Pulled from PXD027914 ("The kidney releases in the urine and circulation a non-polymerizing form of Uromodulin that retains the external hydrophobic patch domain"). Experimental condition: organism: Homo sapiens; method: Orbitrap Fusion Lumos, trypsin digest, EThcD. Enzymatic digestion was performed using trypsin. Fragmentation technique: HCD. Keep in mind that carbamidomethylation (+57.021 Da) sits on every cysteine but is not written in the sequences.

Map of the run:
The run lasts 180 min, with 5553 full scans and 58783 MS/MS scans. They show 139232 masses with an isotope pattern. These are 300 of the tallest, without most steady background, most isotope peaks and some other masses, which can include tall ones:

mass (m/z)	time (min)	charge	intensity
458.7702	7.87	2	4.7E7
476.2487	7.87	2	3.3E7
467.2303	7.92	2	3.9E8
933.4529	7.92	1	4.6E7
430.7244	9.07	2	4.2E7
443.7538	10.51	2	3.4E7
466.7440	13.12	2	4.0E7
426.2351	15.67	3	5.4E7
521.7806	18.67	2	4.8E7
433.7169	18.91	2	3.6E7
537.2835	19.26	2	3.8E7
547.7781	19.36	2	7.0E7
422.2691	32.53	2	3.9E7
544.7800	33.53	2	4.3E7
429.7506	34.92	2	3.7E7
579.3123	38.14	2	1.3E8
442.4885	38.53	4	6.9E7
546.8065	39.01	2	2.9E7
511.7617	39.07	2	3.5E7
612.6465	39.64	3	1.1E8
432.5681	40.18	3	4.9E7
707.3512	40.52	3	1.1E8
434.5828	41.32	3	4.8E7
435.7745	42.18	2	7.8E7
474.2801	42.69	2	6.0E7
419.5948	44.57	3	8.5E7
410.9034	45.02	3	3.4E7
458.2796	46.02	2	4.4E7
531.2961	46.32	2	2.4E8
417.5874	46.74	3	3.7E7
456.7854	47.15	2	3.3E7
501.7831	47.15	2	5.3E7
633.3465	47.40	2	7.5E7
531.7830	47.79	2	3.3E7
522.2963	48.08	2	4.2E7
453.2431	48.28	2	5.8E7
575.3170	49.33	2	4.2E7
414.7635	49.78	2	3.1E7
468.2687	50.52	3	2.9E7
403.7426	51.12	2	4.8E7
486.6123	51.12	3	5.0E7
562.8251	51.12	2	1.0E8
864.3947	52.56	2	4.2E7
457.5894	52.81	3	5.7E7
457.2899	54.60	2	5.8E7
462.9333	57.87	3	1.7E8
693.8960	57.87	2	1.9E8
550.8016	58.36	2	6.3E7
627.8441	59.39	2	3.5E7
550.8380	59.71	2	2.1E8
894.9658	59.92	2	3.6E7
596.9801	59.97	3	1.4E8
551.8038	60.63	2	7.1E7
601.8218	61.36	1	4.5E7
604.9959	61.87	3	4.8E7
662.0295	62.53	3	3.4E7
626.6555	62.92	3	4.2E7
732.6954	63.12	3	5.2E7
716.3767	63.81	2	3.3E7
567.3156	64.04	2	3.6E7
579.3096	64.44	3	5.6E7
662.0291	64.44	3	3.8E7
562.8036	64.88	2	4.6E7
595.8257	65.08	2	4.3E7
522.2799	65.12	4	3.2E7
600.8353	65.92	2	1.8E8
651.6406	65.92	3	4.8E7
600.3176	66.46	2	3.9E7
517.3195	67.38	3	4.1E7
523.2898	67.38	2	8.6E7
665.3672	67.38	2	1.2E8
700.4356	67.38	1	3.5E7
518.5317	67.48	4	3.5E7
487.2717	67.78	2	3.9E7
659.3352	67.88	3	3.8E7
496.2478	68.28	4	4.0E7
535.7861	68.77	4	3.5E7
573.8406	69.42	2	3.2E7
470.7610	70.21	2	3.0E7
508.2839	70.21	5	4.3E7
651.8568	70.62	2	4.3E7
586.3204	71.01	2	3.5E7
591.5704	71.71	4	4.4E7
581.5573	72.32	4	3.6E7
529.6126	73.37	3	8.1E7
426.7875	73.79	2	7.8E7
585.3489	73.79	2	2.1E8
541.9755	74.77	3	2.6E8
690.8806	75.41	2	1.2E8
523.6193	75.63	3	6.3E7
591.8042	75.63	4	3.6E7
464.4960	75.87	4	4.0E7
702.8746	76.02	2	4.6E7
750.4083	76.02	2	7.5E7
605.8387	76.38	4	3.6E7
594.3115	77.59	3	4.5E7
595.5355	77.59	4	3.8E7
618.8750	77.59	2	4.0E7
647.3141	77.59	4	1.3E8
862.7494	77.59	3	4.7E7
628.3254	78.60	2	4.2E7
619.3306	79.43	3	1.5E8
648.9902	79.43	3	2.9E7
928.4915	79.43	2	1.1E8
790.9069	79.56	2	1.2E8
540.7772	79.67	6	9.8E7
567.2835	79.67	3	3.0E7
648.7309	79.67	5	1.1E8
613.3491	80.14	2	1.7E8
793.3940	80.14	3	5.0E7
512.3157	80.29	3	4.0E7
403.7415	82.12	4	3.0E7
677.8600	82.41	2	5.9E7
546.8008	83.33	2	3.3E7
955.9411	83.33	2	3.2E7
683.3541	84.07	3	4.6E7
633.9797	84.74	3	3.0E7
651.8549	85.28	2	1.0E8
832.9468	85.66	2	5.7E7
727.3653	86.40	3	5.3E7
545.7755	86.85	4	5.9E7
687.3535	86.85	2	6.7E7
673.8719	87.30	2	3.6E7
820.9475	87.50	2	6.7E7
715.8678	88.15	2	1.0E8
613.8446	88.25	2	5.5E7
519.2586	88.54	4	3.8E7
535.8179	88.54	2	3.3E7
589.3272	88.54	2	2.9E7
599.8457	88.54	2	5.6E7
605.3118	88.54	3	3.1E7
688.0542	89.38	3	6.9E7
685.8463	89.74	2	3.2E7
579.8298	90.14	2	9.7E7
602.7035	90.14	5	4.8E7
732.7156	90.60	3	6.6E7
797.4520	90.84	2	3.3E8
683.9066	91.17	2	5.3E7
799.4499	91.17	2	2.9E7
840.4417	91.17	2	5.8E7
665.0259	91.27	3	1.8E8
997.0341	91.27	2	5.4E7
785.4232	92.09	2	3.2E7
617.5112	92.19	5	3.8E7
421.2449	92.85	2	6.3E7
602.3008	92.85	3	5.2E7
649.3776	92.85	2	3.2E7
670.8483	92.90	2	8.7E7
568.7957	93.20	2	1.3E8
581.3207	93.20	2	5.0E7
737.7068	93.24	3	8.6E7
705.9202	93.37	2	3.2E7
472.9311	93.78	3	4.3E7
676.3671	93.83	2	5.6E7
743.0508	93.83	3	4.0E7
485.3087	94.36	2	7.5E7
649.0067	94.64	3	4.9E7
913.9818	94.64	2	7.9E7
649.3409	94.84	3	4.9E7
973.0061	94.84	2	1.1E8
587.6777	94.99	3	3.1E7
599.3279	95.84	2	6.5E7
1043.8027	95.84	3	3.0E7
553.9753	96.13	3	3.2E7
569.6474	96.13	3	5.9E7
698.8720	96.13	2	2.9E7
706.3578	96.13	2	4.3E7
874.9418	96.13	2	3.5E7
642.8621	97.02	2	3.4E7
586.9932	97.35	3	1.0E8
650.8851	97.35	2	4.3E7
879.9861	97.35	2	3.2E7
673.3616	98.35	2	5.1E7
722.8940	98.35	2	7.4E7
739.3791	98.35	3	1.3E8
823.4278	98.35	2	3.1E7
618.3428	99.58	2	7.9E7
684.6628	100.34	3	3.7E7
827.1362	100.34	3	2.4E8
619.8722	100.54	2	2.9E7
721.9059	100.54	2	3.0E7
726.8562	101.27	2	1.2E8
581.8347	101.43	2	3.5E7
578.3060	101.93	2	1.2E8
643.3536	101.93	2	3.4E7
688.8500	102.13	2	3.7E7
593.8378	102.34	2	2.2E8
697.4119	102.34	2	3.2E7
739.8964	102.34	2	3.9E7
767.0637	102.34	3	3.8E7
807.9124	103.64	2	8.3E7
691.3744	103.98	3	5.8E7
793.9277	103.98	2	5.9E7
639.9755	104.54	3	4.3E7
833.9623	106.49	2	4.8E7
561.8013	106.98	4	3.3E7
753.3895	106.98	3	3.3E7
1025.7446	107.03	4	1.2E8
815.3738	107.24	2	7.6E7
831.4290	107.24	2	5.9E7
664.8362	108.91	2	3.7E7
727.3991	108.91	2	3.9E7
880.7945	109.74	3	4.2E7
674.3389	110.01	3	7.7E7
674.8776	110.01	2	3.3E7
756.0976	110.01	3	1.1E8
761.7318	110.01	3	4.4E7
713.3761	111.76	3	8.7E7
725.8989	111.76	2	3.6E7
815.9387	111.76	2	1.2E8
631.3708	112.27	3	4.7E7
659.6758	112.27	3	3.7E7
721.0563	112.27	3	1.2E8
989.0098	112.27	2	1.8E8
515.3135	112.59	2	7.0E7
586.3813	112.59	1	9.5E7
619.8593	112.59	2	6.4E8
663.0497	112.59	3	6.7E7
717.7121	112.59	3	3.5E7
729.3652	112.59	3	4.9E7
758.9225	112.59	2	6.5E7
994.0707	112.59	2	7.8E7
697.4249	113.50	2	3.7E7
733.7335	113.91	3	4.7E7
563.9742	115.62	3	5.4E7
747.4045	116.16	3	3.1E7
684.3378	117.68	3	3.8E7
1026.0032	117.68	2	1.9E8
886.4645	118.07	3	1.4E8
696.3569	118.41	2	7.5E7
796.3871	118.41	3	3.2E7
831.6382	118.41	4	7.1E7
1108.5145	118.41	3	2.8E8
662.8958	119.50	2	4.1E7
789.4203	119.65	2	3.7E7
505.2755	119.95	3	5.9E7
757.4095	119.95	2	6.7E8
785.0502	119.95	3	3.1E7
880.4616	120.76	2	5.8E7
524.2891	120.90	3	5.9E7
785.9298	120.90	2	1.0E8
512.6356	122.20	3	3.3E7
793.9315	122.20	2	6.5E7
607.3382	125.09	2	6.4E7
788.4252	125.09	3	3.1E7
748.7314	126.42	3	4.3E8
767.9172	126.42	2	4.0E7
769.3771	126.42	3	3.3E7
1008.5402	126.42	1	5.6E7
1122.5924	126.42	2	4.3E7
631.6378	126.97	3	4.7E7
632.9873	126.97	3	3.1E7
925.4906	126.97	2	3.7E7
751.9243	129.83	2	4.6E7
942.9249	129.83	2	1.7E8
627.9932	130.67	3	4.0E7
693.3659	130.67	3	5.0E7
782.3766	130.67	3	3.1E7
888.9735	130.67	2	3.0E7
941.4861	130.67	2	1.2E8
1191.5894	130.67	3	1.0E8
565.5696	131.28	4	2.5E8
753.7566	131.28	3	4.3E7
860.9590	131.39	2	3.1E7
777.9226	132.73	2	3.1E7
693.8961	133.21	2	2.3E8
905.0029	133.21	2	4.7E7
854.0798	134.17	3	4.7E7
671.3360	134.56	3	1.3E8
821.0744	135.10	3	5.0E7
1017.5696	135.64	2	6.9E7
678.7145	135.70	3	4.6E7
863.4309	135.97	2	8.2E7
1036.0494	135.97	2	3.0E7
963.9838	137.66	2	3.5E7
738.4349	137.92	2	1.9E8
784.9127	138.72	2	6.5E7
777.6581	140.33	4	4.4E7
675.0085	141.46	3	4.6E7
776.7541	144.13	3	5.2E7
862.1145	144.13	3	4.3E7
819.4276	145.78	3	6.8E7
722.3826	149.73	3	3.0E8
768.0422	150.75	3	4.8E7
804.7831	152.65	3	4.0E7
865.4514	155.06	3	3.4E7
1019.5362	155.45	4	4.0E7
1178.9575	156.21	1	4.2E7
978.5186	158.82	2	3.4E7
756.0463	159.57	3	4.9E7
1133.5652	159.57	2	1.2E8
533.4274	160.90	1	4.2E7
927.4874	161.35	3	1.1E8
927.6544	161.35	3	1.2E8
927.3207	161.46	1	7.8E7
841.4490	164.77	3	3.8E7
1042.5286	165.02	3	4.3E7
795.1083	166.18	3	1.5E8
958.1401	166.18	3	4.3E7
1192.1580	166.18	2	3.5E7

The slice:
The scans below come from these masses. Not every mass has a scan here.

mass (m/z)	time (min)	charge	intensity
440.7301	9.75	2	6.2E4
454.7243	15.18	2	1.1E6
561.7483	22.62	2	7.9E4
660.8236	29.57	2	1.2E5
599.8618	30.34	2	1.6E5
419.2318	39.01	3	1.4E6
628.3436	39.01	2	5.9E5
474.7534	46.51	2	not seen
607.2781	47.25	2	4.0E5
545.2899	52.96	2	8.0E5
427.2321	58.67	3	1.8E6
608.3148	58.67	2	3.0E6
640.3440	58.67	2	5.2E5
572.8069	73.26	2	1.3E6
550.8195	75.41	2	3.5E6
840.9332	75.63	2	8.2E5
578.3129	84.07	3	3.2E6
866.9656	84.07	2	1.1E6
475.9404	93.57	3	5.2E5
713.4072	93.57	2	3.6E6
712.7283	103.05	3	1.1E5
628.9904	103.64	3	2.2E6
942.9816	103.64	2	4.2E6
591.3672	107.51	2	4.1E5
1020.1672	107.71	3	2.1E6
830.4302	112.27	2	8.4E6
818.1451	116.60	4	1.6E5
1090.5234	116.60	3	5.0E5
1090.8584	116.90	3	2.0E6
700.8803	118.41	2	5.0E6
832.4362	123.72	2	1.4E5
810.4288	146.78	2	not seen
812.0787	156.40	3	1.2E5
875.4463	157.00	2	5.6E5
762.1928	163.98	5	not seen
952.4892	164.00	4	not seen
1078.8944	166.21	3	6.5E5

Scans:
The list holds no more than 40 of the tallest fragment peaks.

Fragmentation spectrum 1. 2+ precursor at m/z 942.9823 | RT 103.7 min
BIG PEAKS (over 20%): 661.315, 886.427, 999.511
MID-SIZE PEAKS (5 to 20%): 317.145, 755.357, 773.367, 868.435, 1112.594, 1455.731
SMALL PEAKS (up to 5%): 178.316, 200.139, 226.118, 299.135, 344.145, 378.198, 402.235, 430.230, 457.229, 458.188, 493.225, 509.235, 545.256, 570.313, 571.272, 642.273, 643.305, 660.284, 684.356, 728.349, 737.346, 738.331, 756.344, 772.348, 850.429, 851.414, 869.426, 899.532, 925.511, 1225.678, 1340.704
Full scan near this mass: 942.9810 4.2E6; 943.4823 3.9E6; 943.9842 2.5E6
Leading candidate: TTNIDDLLIPQPADSGSK (prob. 99%)
Annotation: 226.118: PQ internal | 299.135: b3-H2O | 317.145: b3 | 344.145: IDD internal | 378.198: y4 | 402.235: a4 | 430.230: b4 | 457.229: IDDL internal | 458.188: NIDD internal | 493.225: y5 | 509.235: PQPAD internal | 545.256: b5 | 642.273: b6-H2O | 643.305: y7-H2O | 660.284: b6 | 661.315: y7 | 755.357: b7-H2O | 756.344: b7-NH3 | 772.348: y8-NH3 | 773.367: b7 | 868.435: b8-H2O | 869.426: b8-NH3 | 886.427: y9 | 999.511: y10 | 1112.594: y11 | 1225.678: y12 | 1340.704: y13 | 1455.731: y14

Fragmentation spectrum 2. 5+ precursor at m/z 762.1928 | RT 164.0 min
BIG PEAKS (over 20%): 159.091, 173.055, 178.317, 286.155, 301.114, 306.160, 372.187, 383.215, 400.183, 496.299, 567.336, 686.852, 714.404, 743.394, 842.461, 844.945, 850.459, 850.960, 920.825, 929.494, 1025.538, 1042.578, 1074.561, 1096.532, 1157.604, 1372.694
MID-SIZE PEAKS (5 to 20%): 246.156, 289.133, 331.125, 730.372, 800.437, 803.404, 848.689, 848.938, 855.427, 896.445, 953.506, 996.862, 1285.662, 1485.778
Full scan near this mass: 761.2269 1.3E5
Leading candidate: GDQVWFSEVSPRPHDTGLVTLISQDLSQFALHAR (prob. 99%)
Annotation: 159.091: imm(W) | 173.055: b2 | 246.156: y2 | 286.155: VW internal | 301.114: b3 | 331.125: SQD internal | 372.187: a4 | 383.215: y3 | 400.183: b4 | 496.299: y4 | 567.336: y5 | 686.852: y12(2+) | 714.404: y6 | 743.394: y13(2+) | 842.461: y7 | 850.459: y15(2+) | 850.960: y15(2+) 13C | 929.494: y8 | 953.506: y26(3+) | 1025.538: y28(3+) | 1042.578: y9 | 1074.561: y29(3+) | 1096.532: b20-NH3(2+) | 1157.604: y10 | 1285.662: y11 | 1372.694: y12 | 1485.778: y13

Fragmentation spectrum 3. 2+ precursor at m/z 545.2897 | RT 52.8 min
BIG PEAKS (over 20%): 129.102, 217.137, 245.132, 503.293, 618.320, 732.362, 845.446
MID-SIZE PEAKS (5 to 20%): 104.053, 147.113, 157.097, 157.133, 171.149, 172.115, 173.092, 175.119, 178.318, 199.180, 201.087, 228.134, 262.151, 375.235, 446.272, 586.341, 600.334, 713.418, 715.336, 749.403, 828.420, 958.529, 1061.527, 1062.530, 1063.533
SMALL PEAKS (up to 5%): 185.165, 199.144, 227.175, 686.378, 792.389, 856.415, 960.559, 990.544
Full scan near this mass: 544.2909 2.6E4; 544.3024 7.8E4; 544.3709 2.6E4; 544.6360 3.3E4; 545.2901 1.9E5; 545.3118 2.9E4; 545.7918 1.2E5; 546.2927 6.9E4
Leading candidate: MLINDGAISR (prob. 98%)
Annotation: 104.053: imm(M) | 175.119: y1 | 199.180: LI-CO internal | 217.137: a2 | 227.175: LI internal | 228.134: IN internal | 245.132: b2 | 262.151: y2 | 375.235: y3 | 446.272: y4 | 503.293: y5 | 618.320: y6 | 715.336: b7 | 732.362: y7 | 828.420: b8 | 845.446: y8 | 958.529: y9

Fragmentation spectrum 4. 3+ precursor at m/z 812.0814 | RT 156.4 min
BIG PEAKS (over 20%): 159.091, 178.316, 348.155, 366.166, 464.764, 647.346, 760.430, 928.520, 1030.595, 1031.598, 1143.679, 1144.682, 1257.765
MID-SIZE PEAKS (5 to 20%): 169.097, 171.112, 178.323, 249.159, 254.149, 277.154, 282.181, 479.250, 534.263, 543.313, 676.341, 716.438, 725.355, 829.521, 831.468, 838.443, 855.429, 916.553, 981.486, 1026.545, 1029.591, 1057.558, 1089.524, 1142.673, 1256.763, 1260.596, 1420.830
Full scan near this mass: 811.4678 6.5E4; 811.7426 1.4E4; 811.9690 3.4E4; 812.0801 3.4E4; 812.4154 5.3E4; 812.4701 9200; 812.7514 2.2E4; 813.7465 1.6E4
Leading candidate: AVTILTENFSDWEPALINSTGR (prob. 90%)
Annotation: 159.091: imm(W) | 171.112: b2 | 254.149: b3-H2O | 282.181: PAL internal | 464.764: y9(2+) | 534.263: y5 | 647.346: y6 | 760.430: y7 | 831.468: y8 | 928.520: y9 | 1057.558: y10

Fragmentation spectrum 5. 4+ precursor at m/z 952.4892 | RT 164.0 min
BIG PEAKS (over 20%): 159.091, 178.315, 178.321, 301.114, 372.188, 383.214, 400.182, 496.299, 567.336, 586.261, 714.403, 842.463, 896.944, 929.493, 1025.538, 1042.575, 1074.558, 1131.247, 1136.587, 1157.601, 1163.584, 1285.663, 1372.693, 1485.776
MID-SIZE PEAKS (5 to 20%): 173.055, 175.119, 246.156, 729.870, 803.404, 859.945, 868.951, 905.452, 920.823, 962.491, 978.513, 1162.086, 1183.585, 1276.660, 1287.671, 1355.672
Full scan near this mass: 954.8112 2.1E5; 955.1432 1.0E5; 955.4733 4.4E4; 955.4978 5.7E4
The same neutral mass as scan 2, at another charge and at about the same time. Recurring here: scan 2's y8, y9, y10, y11, y12, y13, y28(3+) and y29(3+).
Leading candidate: GDQVWFSEVSPRPHDTGLVTLISQDLSQFALHAR (prob. 99%)
Annotation: 159.091: imm(W) | 173.055: b2 | 175.119: y1 | 246.156: y2 | 301.114: b3 | 372.188: a4 | 383.214: y3 | 400.182: b4 | 496.299: y4 | 567.336: y5 | 586.261: b5 | 714.403: y6 | 842.463: y7 | 929.493: y8 | 1025.538: y28(3+) | 1042.575: y9 | 1074.558: y29(3+) | 1136.587: y30(3+) | 1157.601: y10 | 1285.663: y11 | 1355.672: y12-NH3 | 1372.693: y12 | 1485.776: y13

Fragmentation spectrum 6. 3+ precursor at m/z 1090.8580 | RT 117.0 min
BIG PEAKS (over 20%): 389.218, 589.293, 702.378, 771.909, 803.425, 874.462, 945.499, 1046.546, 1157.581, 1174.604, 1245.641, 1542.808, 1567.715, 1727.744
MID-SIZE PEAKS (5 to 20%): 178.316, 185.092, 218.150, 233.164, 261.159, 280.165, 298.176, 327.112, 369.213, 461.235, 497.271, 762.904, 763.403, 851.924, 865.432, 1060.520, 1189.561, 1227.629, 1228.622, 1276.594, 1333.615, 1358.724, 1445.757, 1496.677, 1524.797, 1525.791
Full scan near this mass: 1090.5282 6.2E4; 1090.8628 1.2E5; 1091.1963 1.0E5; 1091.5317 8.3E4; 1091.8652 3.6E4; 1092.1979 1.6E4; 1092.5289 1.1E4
Leading candidate: LFQWNGDKAESGYACPSIAQTAATLQNEAK selected as M+1 (prob. 99%)
Annotation: 185.092: PS internal | 218.150: y2 | 233.164: a2 | 261.159: b2 | 280.165: PSI-H2O internal | 298.176: PSI internal | 369.213: PSIA internal | 389.218: b3 | 461.235: y4 | 497.271: PSIAQ internal | 589.293: y5 | 702.378: y6 | 762.904: y15-H2O(2+) | 763.403: y15-NH3(2+) | 771.909: y15(2+) | 803.425: y7 | 851.924: y16(2+) | 874.462: y8 | 945.499: y9 | 1046.546: y10 | 1060.520: b9 | 1157.581: y11-NH3 | 1174.604: y11 | 1189.561: b10 | 1227.629: y12-H2O | 1228.622: y12-NH3 | 1245.641: y12 | 1276.594: b11 | 1333.615: b12 | 1358.724: y13 | 1445.757: y14 | 1496.677: b13 | 1524.797: y15-H2O | 1525.791: y15-NH3 | 1542.808: y15 | 1567.715: b14 | 1727.744: b15

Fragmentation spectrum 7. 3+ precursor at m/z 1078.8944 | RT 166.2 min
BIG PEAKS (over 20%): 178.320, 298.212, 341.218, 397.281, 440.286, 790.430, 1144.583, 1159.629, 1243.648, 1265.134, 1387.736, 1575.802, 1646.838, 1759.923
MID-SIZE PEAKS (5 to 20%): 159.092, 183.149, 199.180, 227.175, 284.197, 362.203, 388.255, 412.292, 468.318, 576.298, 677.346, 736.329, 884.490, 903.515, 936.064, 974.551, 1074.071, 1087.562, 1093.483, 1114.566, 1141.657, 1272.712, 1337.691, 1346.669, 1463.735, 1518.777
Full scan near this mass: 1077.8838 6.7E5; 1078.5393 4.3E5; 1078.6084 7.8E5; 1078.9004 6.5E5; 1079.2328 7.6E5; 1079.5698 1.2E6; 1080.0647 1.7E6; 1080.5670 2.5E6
Leading candidate: LLNVPFTIADATTLTEAGYVGEDVENIIQK (prob. 90%)
Annotation: 199.180: a2 | 227.175: b2 | 341.218: b3 | 388.255: y3 | 412.292: a4 | 440.286: b4 | 1087.562: y9 | 1144.583: y10 | 1243.648: y11 | 1463.735: y13

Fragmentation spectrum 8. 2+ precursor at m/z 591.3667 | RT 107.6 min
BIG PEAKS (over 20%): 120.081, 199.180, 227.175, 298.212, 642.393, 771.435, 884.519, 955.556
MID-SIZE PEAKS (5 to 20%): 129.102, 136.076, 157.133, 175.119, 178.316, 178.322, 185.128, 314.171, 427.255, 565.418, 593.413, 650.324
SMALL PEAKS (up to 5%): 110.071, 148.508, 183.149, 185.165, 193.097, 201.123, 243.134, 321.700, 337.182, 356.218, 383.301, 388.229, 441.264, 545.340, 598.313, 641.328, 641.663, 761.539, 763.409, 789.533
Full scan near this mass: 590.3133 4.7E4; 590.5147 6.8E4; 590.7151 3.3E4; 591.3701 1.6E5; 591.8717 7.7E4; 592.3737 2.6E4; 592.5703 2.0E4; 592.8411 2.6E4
Leading candidate: LLALEPGSLLR (prob. 99%)
Annotation: 157.133: LA-CO internal | 175.119: y1 | 185.128: LA internal | 199.180: a2 | 201.123: SL internal | 227.175: b2 | 243.134: LE internal | 298.212: b3 | 314.171: ALE internal | 321.700: y6(2+) | 427.255: LALE internal | 545.340: y5 | 642.393: y6 | 771.435: y7 | 884.519: y8 | 955.556: y9

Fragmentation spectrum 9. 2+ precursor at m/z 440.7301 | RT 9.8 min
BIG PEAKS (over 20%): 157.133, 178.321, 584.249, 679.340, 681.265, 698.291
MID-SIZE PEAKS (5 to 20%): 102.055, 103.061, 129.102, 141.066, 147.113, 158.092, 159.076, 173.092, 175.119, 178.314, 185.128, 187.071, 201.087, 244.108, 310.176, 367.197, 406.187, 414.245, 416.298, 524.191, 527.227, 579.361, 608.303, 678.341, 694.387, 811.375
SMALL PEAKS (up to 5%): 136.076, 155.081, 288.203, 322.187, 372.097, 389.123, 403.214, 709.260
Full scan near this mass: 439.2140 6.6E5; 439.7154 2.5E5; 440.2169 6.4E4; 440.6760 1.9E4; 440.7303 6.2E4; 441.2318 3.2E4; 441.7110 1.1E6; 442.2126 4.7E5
Leading candidate: GEDYKLR (prob. 90%)
Annotation: 102.055: imm(E) | 136.076: imm(Y) | 158.092: y1-NH3 | 159.076: a2 | 175.119: y1 | 187.071: b2 | 288.203: y2 | 403.214: y6-H2O(2+) | 416.298: y3 | 579.361: y4 | 694.387: y5
Another precursor seems to contribute: ALNGCGYK (2+), giving 147.113: y1 | 185.128: b2 | 310.176: y2 | 367.197: y3 | 527.227: y4 | 584.249: y5 | 698.291: y6 | 811.375: y7

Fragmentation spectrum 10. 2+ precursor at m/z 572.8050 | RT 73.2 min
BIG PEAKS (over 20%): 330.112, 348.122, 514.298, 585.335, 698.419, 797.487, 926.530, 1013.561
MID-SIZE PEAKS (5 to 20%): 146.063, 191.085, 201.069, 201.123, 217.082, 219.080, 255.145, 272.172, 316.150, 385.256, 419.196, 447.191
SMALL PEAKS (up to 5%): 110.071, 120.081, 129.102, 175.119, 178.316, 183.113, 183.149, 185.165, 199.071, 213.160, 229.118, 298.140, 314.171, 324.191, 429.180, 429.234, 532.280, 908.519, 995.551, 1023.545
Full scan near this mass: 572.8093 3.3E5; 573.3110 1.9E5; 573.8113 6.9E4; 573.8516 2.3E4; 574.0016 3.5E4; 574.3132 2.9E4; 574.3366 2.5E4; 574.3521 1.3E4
Leading candidate: MSEVLAEIPR (prob. 99%)
Annotation: 175.119: y1 | 185.165: VL-CO internal | 191.085: a2 | 199.071: SE-H2O internal | 201.069: b2-H2O | 201.123: EV-CO internal | 213.160: VL internal | 217.082: SE internal | 219.080: b2 | 229.118: EV internal | 255.145: y2-NH3 | 272.172: y2 | 298.140: SEV-H2O internal | 314.171: LAE internal | 316.150: SEV internal | 330.112: b3-H2O | 348.122: b3 | 385.256: y3 | 419.196: a4 | 429.180: b4-H2O | 429.234: SEVL internal | 447.191: b4 | 514.298: y4 | 585.335: y5 | 698.419: y6 | 797.487: y7 | 908.519: y8-H2O | 926.530: y8 | 995.551: y9-H2O | 1013.561: y9

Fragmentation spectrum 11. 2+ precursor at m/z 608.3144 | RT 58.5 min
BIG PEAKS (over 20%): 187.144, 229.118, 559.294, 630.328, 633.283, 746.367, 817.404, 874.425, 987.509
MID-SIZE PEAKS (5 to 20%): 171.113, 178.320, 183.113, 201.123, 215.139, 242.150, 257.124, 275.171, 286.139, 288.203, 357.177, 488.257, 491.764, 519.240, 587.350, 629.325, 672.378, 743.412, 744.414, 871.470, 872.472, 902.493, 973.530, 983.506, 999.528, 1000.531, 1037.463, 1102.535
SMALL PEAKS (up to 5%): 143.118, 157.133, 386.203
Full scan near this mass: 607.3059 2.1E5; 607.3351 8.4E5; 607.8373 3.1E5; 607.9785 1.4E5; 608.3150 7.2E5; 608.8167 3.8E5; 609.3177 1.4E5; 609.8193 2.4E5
Leading candidate: LDIGALNDEQK (prob. 95%)
Annotation: 143.118: IG-CO internal | 171.113: IG internal | 201.123: a2 | 229.118: b2 | 275.171: y2 | 286.139: DIG internal | 357.177: DIGA internal | 386.203: y3-H2O | 519.240: y4 | 633.283: y5 | 746.367: y6 | 817.404: y7 | 874.425: y8 | 987.509: y9 | 1102.535: y10
Another precursor seems to contribute: GALADTVIGNGVK (2+), giving 242.150: b3 | 587.350: y6 | 902.493: y9 | 973.530: y10

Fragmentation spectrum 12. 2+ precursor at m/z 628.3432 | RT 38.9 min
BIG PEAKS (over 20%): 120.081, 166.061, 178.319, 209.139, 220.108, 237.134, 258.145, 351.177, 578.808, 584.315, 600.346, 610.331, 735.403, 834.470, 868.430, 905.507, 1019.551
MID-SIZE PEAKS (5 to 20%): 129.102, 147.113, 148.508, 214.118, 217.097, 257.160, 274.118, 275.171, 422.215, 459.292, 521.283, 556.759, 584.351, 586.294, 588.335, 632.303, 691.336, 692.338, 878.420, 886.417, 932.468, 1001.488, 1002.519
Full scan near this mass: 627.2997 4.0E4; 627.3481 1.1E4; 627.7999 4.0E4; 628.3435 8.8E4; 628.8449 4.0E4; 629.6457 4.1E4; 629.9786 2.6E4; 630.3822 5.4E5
Leading candidate: VHNAVFEAIQK (prob. 99%)
Annotation: 120.081: imm(F) | 129.102: y1-H2O | 147.113: y1 | 209.139: a2 | 237.134: b2 | 257.160: y2-H2O | 258.145: y2-NH3 | 275.171: y2 | 351.177: b3 | 422.215: b4 | 459.292: y4 | 521.283: b5 | 578.808: y10(2+) | 588.335: y5 | 735.403: y6 | 834.470: y7 | 868.430: b8 | 905.507: y8 | 1002.519: y9-NH3 | 1019.551: y9

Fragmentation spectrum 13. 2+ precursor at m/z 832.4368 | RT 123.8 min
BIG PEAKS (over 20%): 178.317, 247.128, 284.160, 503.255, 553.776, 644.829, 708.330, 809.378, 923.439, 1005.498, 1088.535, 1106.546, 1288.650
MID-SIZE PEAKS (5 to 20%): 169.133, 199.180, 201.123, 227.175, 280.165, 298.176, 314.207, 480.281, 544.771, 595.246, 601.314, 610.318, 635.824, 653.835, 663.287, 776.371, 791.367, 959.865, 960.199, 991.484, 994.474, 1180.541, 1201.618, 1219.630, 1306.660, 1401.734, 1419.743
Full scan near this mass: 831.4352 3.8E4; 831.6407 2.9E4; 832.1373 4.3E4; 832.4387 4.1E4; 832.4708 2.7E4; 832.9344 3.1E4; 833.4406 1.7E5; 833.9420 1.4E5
Leading candidate: no reliable match

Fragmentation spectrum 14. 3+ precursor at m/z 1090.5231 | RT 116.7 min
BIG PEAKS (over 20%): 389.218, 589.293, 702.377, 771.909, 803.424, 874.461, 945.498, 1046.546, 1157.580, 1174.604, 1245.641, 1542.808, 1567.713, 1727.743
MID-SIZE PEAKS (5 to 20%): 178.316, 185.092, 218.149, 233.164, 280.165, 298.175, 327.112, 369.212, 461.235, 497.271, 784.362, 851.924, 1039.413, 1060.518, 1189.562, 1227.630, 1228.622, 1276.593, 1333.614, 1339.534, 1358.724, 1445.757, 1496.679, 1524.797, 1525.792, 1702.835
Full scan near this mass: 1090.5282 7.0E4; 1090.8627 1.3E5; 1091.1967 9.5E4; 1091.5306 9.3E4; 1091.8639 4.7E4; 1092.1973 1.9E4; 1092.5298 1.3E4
Leading candidate: LFQWNGDKAESGYACPSIAQTAATLQNEAK (prob. 99%)
Annotation: 185.092: PS internal | 218.149: y2 | 233.164: a2 | 280.165: PSI-H2O internal | 298.175: PSI internal | 369.212: PSIA internal | 389.218: b3 | 461.235: y4 | 497.271: PSIAQ internal | 589.293: y5 | 702.377: y6 | 771.909: y15(2+) | 784.362: b14(2+) | 803.424: y7 | 851.924: y16(2+) | 874.461: y8 | 945.498: y9 | 1046.546: y10 | 1060.518: b9 | 1157.580: y11-NH3 | 1174.604: y11 | 1189.562: b10 | 1227.630: y12-H2O | 1228.622: y12-NH3 | 1245.641: y12 | 1276.593: b11 | 1333.614: b12 | 1358.724: y13 | 1445.757: y14 | 1496.679: b13 | 1524.797: y15-H2O | 1525.792: y15-NH3 | 1542.808: y15 | 1567.713: b14 | 1702.835: y16 | 1727.743: b15

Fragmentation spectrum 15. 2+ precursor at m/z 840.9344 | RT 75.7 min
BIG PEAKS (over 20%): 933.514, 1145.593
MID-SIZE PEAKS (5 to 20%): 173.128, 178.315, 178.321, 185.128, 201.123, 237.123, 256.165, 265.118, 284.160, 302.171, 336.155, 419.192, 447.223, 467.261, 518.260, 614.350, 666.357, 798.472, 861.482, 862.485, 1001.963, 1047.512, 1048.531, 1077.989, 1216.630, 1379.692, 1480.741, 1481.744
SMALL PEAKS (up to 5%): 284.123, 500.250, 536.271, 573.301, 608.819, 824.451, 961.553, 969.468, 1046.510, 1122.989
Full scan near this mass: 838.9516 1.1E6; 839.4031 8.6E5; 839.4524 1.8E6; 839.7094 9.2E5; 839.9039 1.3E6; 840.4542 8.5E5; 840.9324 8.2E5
Leading candidate: TVTYAPDPAVVQTYR (prob. 99%)
Annotation: 173.128: a2 | 201.123: b2 | 237.123: TY-CO internal | 265.118: TY internal | 284.123: APD internal | 284.160: b3-H2O | 302.171: b3 | 336.155: TYA internal | 447.223: b4-H2O | 467.261: y8(2+) | 518.260: b5-H2O | 536.271: b5 | 573.301: y10(2+) | 608.819: y11(2+) | 666.357: y5 | 933.514: y8 | 1145.593: y10 | 1216.630: y11 | 1379.692: y12 | 1480.741: y13 | 1481.744: y13 13C

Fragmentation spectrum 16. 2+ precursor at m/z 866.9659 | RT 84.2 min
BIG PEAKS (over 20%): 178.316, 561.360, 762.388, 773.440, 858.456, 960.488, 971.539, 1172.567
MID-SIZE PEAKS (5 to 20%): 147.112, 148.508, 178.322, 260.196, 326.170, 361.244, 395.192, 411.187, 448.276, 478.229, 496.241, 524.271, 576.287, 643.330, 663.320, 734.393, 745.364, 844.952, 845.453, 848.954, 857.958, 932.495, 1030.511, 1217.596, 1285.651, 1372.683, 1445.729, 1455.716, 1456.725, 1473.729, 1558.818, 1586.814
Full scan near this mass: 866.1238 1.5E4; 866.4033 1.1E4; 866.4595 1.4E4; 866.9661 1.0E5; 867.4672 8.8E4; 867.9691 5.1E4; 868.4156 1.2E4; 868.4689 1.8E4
Leading candidate: RANSFSVPTPDLSTLK (prob. 99%)
Annotation: 147.112: y1 | 260.196: y2 | 326.170: PDL internal | 361.244: y3 | 411.187: PTPD internal | 448.276: y4 | 524.271: PTPDL internal | 561.360: y5 | 576.287: b5 | 643.330: b12(2+) | 663.320: b6 | 734.393: a7 | 745.364: b7-NH3 | 762.388: b7 | 773.440: y7 | 857.958: p-H2O(2+) | 858.456: p-NH3(2+) | 932.495: a9 | 960.488: b9 | 971.539: y9 | 1172.567: b11 | 1285.651: b12 | 1372.683: b13 | 1445.729: a14 | 1455.716: b14-H2O | 1456.725: b14-H2O 13C | 1473.729: b14 | 1558.818: y15-H2O | 1586.814: b15

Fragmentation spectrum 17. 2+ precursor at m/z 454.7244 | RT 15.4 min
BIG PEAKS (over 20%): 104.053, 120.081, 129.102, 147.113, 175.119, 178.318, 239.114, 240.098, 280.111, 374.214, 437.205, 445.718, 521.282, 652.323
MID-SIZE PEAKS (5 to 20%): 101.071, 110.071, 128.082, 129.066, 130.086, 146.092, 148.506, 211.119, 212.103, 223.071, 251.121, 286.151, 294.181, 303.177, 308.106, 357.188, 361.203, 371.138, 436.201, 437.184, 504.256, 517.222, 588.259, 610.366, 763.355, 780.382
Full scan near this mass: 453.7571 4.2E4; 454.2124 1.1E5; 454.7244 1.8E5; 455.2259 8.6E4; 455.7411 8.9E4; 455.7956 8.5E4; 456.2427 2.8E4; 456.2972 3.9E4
Leading candidate: unidentified

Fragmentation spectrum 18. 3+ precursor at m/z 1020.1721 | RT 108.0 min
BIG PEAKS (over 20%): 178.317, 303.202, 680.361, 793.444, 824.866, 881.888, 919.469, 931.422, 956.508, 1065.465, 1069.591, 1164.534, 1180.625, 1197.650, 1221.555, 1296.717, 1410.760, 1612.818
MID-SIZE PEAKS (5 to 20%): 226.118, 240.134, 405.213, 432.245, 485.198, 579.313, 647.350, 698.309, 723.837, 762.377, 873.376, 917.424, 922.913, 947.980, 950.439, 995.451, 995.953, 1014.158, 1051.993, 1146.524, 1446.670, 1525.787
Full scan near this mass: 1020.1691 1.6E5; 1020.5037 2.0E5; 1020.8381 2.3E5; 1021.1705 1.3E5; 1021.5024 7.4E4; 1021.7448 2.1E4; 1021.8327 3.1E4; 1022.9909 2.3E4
Leading candidate: KEFNKDGMDVGPQSDNVQLYITFEGVK (prob. 90%)
Annotation: 226.118: PQ internal | 240.134: b2-H2O | 303.202: y3 | 405.213: b3 | 432.245: y4 | 579.313: y5 | 647.350: b5 | 680.361: y6 | 723.837: b13(2+) | 762.377: b6 | 793.444: y7 | 824.866: b15(2+) | 873.376: b16-NH3(2+) | 881.888: b16(2+) | 919.469: y16(2+) | 922.913: b17-NH3(2+) | 931.422: b17(2+) | 947.980: y17(2+) | 950.439: b8 | 956.508: y8 | 995.451: b18(2+) | 995.953: b18(2+) 13C | 1014.158: p-H2O(3+) | 1051.993: b19(2+) | 1065.465: b9 | 1069.591: y9 | 1146.524: b10-H2O | 1164.534: b10 | 1180.625: y10-NH3 | 1197.650: y10 | 1221.555: b11 | 1296.717: y11 | 1410.760: y12 | 1446.670: b13 | 1525.787: y13 | 1612.818: y14

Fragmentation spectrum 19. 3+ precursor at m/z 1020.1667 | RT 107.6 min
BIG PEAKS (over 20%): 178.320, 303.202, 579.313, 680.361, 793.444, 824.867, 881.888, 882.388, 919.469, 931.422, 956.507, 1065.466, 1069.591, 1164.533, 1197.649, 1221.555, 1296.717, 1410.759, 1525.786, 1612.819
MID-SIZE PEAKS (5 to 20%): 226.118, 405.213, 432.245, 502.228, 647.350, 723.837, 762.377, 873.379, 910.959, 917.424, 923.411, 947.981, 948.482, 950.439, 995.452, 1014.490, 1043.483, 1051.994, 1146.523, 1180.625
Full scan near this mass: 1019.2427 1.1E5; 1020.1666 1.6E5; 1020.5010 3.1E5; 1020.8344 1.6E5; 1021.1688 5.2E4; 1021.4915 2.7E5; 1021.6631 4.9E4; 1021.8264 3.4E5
The same precursor as scan 18 and at about the same time. Shared peaks include that scan's y9, y10, y11, y12, y13, y14, y16(2+) and y17(2+).
Leading candidate: KEFNKDGMDVGPQSDNVQLYITFEGVK (prob. 99%)
Annotation: 226.118: PQ internal | 303.202: y3 | 405.213: b3 | 432.245: y4 | 502.228: b4-NH3 | 579.313: y5 | 647.350: b5 | 680.361: y6 | 723.837: b13(2+) | 762.377: b6 | 793.444: y7 | 824.867: b15(2+) | 873.379: b16-NH3(2+) | 881.888: b16(2+) | 882.388: b16(2+) 13C | 910.959: y16-NH3(2+) | 919.469: y16(2+) | 931.422: b17(2+) | 947.981: y17(2+) | 948.482: y17(2+) 13C | 950.439: b8 | 956.507: y8 | 995.452: b18(2+) | 1014.490: p-NH3(3+) | 1043.483: b19-NH3(2+) | 1051.994: b19(2+) | 1065.466: b9 | 1069.591: y9 | 1146.523: b10-H2O | 1164.533: b10 | 1180.625: y10-NH3 | 1197.649: y10 | 1221.555: b11 | 1296.717: y11 | 1410.759: y12 | 1525.786: y13 | 1612.819: y14

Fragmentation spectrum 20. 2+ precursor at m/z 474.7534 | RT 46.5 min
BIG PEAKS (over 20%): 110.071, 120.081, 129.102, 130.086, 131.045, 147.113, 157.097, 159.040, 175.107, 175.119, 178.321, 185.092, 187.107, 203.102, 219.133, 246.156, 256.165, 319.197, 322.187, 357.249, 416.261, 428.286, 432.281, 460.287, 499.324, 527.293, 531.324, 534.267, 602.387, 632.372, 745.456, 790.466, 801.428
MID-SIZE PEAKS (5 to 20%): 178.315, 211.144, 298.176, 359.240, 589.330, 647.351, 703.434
Leading candidate: FGNMAAPLK (prob. 99%)
Annotation: 120.081: imm(F) | 129.102: y1-H2O | 130.086: y1-NH3 | 147.113: y1 | 357.249: y3 | 428.286: y4 | 499.324: y5 | 801.428: y8

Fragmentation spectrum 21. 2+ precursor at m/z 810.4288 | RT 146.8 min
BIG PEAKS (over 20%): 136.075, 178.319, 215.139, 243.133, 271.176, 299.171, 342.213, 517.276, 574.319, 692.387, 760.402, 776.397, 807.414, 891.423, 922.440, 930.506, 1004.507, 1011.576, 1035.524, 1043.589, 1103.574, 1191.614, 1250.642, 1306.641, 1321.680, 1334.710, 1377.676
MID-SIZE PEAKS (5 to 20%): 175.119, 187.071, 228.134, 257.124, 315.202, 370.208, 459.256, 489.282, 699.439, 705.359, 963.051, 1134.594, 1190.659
Leading candidate: DAVGSFLGLAMVGSPAK (prob. 98%)
Annotation: 187.071: b2 | 315.202: y3 | 459.256: y5 | 760.402: y8 | 930.506: y10 | 1043.589: y11 | 1190.659: y12 | 1334.710: y14
Another precursor seems to contribute: AGGIAFVLDAMGEQLK (2+), giving 299.171: b4 | 370.208: b5 | 517.276: b6 | 574.319: y5 | 705.359: y6 | 776.397: y7 | 891.423: y8 | 1004.507: y9 | 1103.574: y10 | 1250.642: y11 | 1321.680: y12

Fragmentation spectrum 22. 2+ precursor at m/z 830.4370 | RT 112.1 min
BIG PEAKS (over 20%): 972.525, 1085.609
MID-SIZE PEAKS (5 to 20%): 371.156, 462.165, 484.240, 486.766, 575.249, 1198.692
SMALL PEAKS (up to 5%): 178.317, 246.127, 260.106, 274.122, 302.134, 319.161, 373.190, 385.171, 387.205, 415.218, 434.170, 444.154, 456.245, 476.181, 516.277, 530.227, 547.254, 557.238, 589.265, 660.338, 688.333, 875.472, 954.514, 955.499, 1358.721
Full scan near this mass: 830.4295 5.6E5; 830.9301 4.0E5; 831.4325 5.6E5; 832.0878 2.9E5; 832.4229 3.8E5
Leading candidate: SDVCIIPPNSFALAR (prob. 90%)
Annotation: 246.127: CI-CO internal | 260.106: VC internal | 274.122: CI internal | 302.134: b3 | 373.190: VCI internal | 387.205: CII internal | 434.170: a4 | 444.154: b4-H2O | 462.165: b4 | 486.766: y9(2+) | 547.254: a5 | 557.238: b5-H2O | 575.249: b5 | 660.338: a6 | 688.333: b6 | 875.472: y8 | 954.514: y9-H2O | 955.499: y9-NH3 | 972.525: y9 | 1085.609: y10 | 1198.692: y11 | 1358.721: y12

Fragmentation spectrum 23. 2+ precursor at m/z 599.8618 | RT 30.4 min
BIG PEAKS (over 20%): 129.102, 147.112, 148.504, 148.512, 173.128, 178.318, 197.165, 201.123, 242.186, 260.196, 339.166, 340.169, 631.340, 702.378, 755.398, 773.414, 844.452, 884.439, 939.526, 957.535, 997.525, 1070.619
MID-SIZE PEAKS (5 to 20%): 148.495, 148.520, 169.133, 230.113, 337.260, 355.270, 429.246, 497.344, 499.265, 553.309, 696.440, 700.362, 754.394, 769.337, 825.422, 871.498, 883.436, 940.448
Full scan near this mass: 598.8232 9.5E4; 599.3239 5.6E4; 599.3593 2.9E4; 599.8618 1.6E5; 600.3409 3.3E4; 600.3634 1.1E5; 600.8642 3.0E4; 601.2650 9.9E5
Leading candidate: KLLAAAGAQDLK (prob. 99%)
Annotation: 129.102: y1-H2O | 147.112: y1 | 242.186: b2 | 260.196: y2 | 337.260: b3-H2O | 355.270: b3 | 497.344: b5 | 631.340: y6 | 696.440: b8 | 702.378: y7 | 755.398: y8-H2O | 773.414: y8 | 844.452: y9 | 939.526: b10 | 957.535: y10 | 1070.619: y11

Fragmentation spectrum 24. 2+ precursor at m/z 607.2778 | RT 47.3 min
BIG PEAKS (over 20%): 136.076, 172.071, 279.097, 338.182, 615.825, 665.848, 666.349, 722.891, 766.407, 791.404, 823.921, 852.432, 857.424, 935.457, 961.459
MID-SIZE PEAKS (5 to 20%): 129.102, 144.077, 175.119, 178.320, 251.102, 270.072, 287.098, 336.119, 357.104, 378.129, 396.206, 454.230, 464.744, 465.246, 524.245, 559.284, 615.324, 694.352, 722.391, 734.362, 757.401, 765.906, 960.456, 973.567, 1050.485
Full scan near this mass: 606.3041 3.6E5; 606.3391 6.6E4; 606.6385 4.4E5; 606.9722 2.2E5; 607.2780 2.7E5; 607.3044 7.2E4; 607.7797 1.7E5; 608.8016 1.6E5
Leading candidate: YDGSPGLADYR (prob. 99%)
Annotation: 136.076: imm(Y) | 175.119: y1 | 251.102: a2 | 279.097: b2 | 336.119: b3 | 338.182: y2 | 396.206: y7(2+) | 454.230: PGLAD internal | 524.245: y4 | 694.352: y6 | 791.404: y7 | 935.457: y9 | 1050.485: y10

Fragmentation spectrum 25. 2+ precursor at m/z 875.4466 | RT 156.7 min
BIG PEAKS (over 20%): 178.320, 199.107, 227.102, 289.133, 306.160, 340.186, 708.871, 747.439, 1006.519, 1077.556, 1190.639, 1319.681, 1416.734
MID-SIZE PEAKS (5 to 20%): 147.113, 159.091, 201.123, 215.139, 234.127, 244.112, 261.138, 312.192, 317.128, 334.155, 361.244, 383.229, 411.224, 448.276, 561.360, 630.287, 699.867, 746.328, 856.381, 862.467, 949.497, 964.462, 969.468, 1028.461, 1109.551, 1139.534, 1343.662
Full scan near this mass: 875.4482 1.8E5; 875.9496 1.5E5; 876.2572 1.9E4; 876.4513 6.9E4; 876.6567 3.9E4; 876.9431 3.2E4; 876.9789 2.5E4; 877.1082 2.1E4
Leading candidate: WFPEIAGSDWLSTIK (prob. 75%); WFPEIAGSDWLSTLK (prob. 25%)
The I/L forms fit the peaks equally well.
Annotation for the leading candidate: 147.113: y1 | 159.091: imm(W) | 199.107: PE-CO internal | 201.123: LS internal | 215.139: TI internal | 227.102: PE internal | 306.160: a2 | 334.155: b2 | 340.186: PEI internal | 361.244: y3 | 411.224: PEIA internal | 448.276: y4 | 561.360: y5 | 699.867: y13-H2O(2+) | 708.871: y13(2+) | 747.439: y6 | 862.467: y7 | 949.497: y8 | 1006.519: y9 | 1077.556: y10 | 1190.639: y11 | 1319.681: y12 | 1416.734: y13

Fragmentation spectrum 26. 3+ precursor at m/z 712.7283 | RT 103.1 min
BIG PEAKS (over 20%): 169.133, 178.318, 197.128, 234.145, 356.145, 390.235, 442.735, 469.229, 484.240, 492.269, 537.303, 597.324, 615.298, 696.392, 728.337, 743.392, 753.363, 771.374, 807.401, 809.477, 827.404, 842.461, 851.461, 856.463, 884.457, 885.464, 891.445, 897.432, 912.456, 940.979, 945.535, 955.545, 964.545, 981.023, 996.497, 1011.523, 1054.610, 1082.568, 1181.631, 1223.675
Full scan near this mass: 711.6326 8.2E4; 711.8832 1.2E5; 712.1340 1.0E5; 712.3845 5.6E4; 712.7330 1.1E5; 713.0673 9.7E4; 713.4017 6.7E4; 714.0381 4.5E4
Leading candidate: GLPVTADKNWVIVKPEEIQ (prob. 90%)
Annotation: 356.145: PEE internal | 469.229: PEEI internal | 484.240: KPEE internal | 615.298: y5 | 743.392: y6 | 842.461: y7 | 955.545: y8 | 1054.610: y9 | 1082.568: b10 | 1181.631: b11 | 1223.675: y10-NH3

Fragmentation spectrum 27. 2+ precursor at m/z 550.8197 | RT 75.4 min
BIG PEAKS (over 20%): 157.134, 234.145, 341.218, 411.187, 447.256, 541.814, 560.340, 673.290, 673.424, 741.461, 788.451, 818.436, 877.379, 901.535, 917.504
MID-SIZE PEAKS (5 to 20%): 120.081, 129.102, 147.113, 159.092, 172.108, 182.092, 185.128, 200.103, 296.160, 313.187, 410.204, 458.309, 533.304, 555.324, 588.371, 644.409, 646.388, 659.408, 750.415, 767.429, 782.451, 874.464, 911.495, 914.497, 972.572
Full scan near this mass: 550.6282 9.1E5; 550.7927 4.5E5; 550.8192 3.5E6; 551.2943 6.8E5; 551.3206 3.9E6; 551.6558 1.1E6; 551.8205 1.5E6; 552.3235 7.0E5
Leading candidate: QAIDLLGGVSK (prob. 50%); QALDLLGGVSK (prob. 50%)
The I/L forms fit the peaks equally well.
Annotation for the leading candidate: 129.102: y1-H2O | 147.113: y1 | 157.134: AI-CO internal | 172.108: a2 | 182.092: b2-H2O | 185.128: AI internal | 200.103: b2 | 234.145: y2 | 296.160: b3-NH3 | 313.187: b3 | 341.218: LLGG internal | 410.204: b4-H2O | 411.187: b4-NH3 | 447.256: y5 | 541.814: p-H2O(2+) | 560.340: y6 | 673.424: y7 | 750.415: b8-H2O | 788.451: y8 | 901.535: y9 | 972.572: y10

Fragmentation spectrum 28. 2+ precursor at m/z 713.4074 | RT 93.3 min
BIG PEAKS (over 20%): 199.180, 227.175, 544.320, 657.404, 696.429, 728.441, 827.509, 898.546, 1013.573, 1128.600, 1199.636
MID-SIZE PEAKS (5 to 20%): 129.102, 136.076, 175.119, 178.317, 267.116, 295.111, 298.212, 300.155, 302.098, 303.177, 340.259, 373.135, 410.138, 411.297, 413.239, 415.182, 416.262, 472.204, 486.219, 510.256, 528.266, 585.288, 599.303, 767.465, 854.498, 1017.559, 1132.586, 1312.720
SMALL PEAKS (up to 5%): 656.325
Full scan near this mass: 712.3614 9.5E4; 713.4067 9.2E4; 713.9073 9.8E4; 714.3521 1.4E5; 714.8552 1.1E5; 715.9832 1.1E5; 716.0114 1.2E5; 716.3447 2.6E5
Leading candidate: LLADDAVALQLQR (prob. 99%)
Annotation: 175.119: y1 | 199.180: a2 | 227.175: b2 | 298.212: b3 | 300.155: LAD internal | 302.098: ADD internal | 303.177: y2 | 373.135: ADDA internal | 413.239: b4 | 415.182: LADD internal | 416.262: y3 | 510.256: b5-H2O | 528.266: b5 | 544.320: y4 | 599.303: b6 | 657.404: y5 | 728.441: y6 | 827.509: y7 | 898.546: y8 | 1013.573: y9 | 1128.600: y10 | 1199.636: y11 | 1312.720: y12

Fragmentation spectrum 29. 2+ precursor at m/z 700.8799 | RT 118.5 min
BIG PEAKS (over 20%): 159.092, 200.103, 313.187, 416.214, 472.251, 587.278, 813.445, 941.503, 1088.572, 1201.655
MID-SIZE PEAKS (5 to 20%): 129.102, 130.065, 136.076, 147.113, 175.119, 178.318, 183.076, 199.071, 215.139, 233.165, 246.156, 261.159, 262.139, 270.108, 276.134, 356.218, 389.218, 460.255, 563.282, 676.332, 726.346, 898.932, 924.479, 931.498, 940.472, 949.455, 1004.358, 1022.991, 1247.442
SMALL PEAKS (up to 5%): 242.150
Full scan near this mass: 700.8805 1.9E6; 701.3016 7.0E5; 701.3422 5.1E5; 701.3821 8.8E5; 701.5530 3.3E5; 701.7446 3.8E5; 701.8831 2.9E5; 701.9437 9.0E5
Leading candidate: AQLFQLLDPEAR (prob. 99%)
Annotation: 175.119: y1 | 183.076: b2-NH3 | 200.103: b2 | 233.165: LF-CO internal | 242.150: QL internal | 246.156: y2 | 261.159: LF internal | 276.134: FQ internal | 313.187: b3 | 389.218: QLF internal | 460.255: b4 | 472.251: y4 | 587.278: y5 | 813.445: y7 | 924.479: y8-NH3 | 941.503: y8 | 1088.572: y9 | 1201.655: y10
Another precursor seems to contribute: EDFEDRDDENWLCHTLYFPGDK (4+), giving 147.113: y1 | 262.139: y2 | 416.214: y4 | 563.282: y5 | 726.346: y6 | 940.472: y8

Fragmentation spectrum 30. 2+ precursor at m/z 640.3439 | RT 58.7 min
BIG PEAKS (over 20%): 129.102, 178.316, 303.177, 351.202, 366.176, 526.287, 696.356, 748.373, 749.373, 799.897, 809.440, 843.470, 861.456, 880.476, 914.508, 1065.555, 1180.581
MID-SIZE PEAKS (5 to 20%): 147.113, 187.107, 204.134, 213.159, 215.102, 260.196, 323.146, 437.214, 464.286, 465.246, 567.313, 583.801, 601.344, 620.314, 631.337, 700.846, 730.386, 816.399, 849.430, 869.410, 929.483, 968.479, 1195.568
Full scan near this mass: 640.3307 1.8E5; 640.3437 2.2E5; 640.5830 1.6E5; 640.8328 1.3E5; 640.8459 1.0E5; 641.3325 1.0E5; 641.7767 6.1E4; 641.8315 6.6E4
Leading candidate: LDHALEHLFGK (prob. 99%)
Annotation: 129.102: y1-H2O | 147.113: y1 | 187.107: y2-NH3 | 204.134: y2 | 351.202: y3 | 366.176: b3 | 437.214: b4 | 464.286: y4 | 465.246: b8(2+) | 526.287: y9(2+) | 583.801: y10(2+) | 601.344: y5 | 631.337: p-H2O(2+) | 730.386: y6 | 816.399: b7 | 843.470: y7 | 914.508: y8 | 929.483: b8
Another precursor seems to contribute: NAHPSLQLVTPGIRPTGSAQDDQR (4+), giving 303.177: y2 | 323.146: b3 | 620.314: b6 | 748.373: b7 | 861.456: b8

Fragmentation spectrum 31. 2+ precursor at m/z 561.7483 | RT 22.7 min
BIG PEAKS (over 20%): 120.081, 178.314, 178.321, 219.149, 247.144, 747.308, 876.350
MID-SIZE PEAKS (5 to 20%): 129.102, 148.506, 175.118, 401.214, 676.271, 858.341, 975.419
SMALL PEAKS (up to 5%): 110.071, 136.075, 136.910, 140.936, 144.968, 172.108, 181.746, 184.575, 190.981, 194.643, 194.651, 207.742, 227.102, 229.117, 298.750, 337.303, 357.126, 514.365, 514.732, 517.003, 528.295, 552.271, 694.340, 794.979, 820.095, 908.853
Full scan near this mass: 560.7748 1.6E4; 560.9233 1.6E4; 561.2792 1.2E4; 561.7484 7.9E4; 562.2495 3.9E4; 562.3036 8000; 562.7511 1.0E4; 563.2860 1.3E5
Leading candidate: FVEADCPER (prob. 99%)
Annotation: 120.081: imm(F) | 175.118: y1 | 219.149: a2 | 227.102: PE internal | 229.117: VE internal | 247.144: b2 | 401.214: y3 | 676.271: y5 | 747.308: y6 | 858.341: y7-H2O | 876.350: y7 | 975.419: y8

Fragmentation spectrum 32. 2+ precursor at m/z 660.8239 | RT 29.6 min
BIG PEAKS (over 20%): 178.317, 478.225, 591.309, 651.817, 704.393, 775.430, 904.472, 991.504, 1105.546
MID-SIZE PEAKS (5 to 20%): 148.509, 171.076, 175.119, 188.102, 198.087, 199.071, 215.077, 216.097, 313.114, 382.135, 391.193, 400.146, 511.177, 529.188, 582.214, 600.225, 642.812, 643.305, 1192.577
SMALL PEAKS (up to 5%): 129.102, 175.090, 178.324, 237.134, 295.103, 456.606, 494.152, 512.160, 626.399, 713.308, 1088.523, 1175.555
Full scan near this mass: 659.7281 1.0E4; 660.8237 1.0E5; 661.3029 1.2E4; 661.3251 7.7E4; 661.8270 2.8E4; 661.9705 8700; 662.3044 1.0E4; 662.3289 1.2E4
Leading candidate: no reliable match

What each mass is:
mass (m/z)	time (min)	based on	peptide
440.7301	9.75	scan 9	GEDYKLR
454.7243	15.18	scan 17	unassigned
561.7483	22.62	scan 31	FVEADCPER
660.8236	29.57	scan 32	unassigned
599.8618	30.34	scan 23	KLLAAAGAQDLK
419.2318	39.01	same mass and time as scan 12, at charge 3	VHNAVFEAIQK
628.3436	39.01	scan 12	VHNAVFEAIQK
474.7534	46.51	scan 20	FGNMAAPLK
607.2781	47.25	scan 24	YDGSPGLADYR
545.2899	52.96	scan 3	MLINDGAISR
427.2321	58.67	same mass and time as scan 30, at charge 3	LDHALEHLFGK
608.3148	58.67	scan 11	LDIGALNDEQK
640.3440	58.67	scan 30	LDHALEHLFGK
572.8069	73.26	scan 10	MSEVLAEIPR
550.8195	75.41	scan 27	QAIDLLGGVSK (I or L uncertain)
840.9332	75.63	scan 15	TVTYAPDPAVVQTYR
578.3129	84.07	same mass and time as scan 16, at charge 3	RANSFSVPTPDLSTLK
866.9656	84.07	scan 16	RANSFSVPTPDLSTLK
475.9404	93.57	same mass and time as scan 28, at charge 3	LLADDAVALQLQR
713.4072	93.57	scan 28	LLADDAVALQLQR
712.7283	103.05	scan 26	GLPVTADKNWVIVKPEEIQ
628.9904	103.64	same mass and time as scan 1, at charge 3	TTNIDDLLIPQPADSGSK
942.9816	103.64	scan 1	TTNIDDLLIPQPADSGSK
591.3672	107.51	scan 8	LLALEPGSLLR
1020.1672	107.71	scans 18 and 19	KEFNKDGMDVGPQSDNVQLYITFEGVK
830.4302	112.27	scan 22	SDVCIIPPNSFALAR
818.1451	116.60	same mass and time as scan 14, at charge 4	LFQWNGDKAESGYACPSIAQTAATLQNEAK
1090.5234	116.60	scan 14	LFQWNGDKAESGYACPSIAQTAATLQNEAK
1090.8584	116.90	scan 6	LFQWNGDKAESGYACPSIAQTAATLQNEAK selected as M+1
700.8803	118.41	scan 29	AQLFQLLDPEAR
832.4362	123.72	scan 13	unassigned
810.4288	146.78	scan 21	DAVGSFLGLAMVGSPAK
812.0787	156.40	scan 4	AVTILTENFSDWEPALINSTGR
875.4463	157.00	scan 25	WFPEIAGSDWLSTIK (I or L uncertain)
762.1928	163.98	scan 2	GDQVWFSEVSPRPHDTGLVTLISQDLSQFALHAR
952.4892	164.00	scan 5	GDQVWFSEVSPRPHDTGLVTLISQDLSQFALHAR
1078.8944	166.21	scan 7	LLNVPFTIADATTLTEAGYVGEDVENIIQK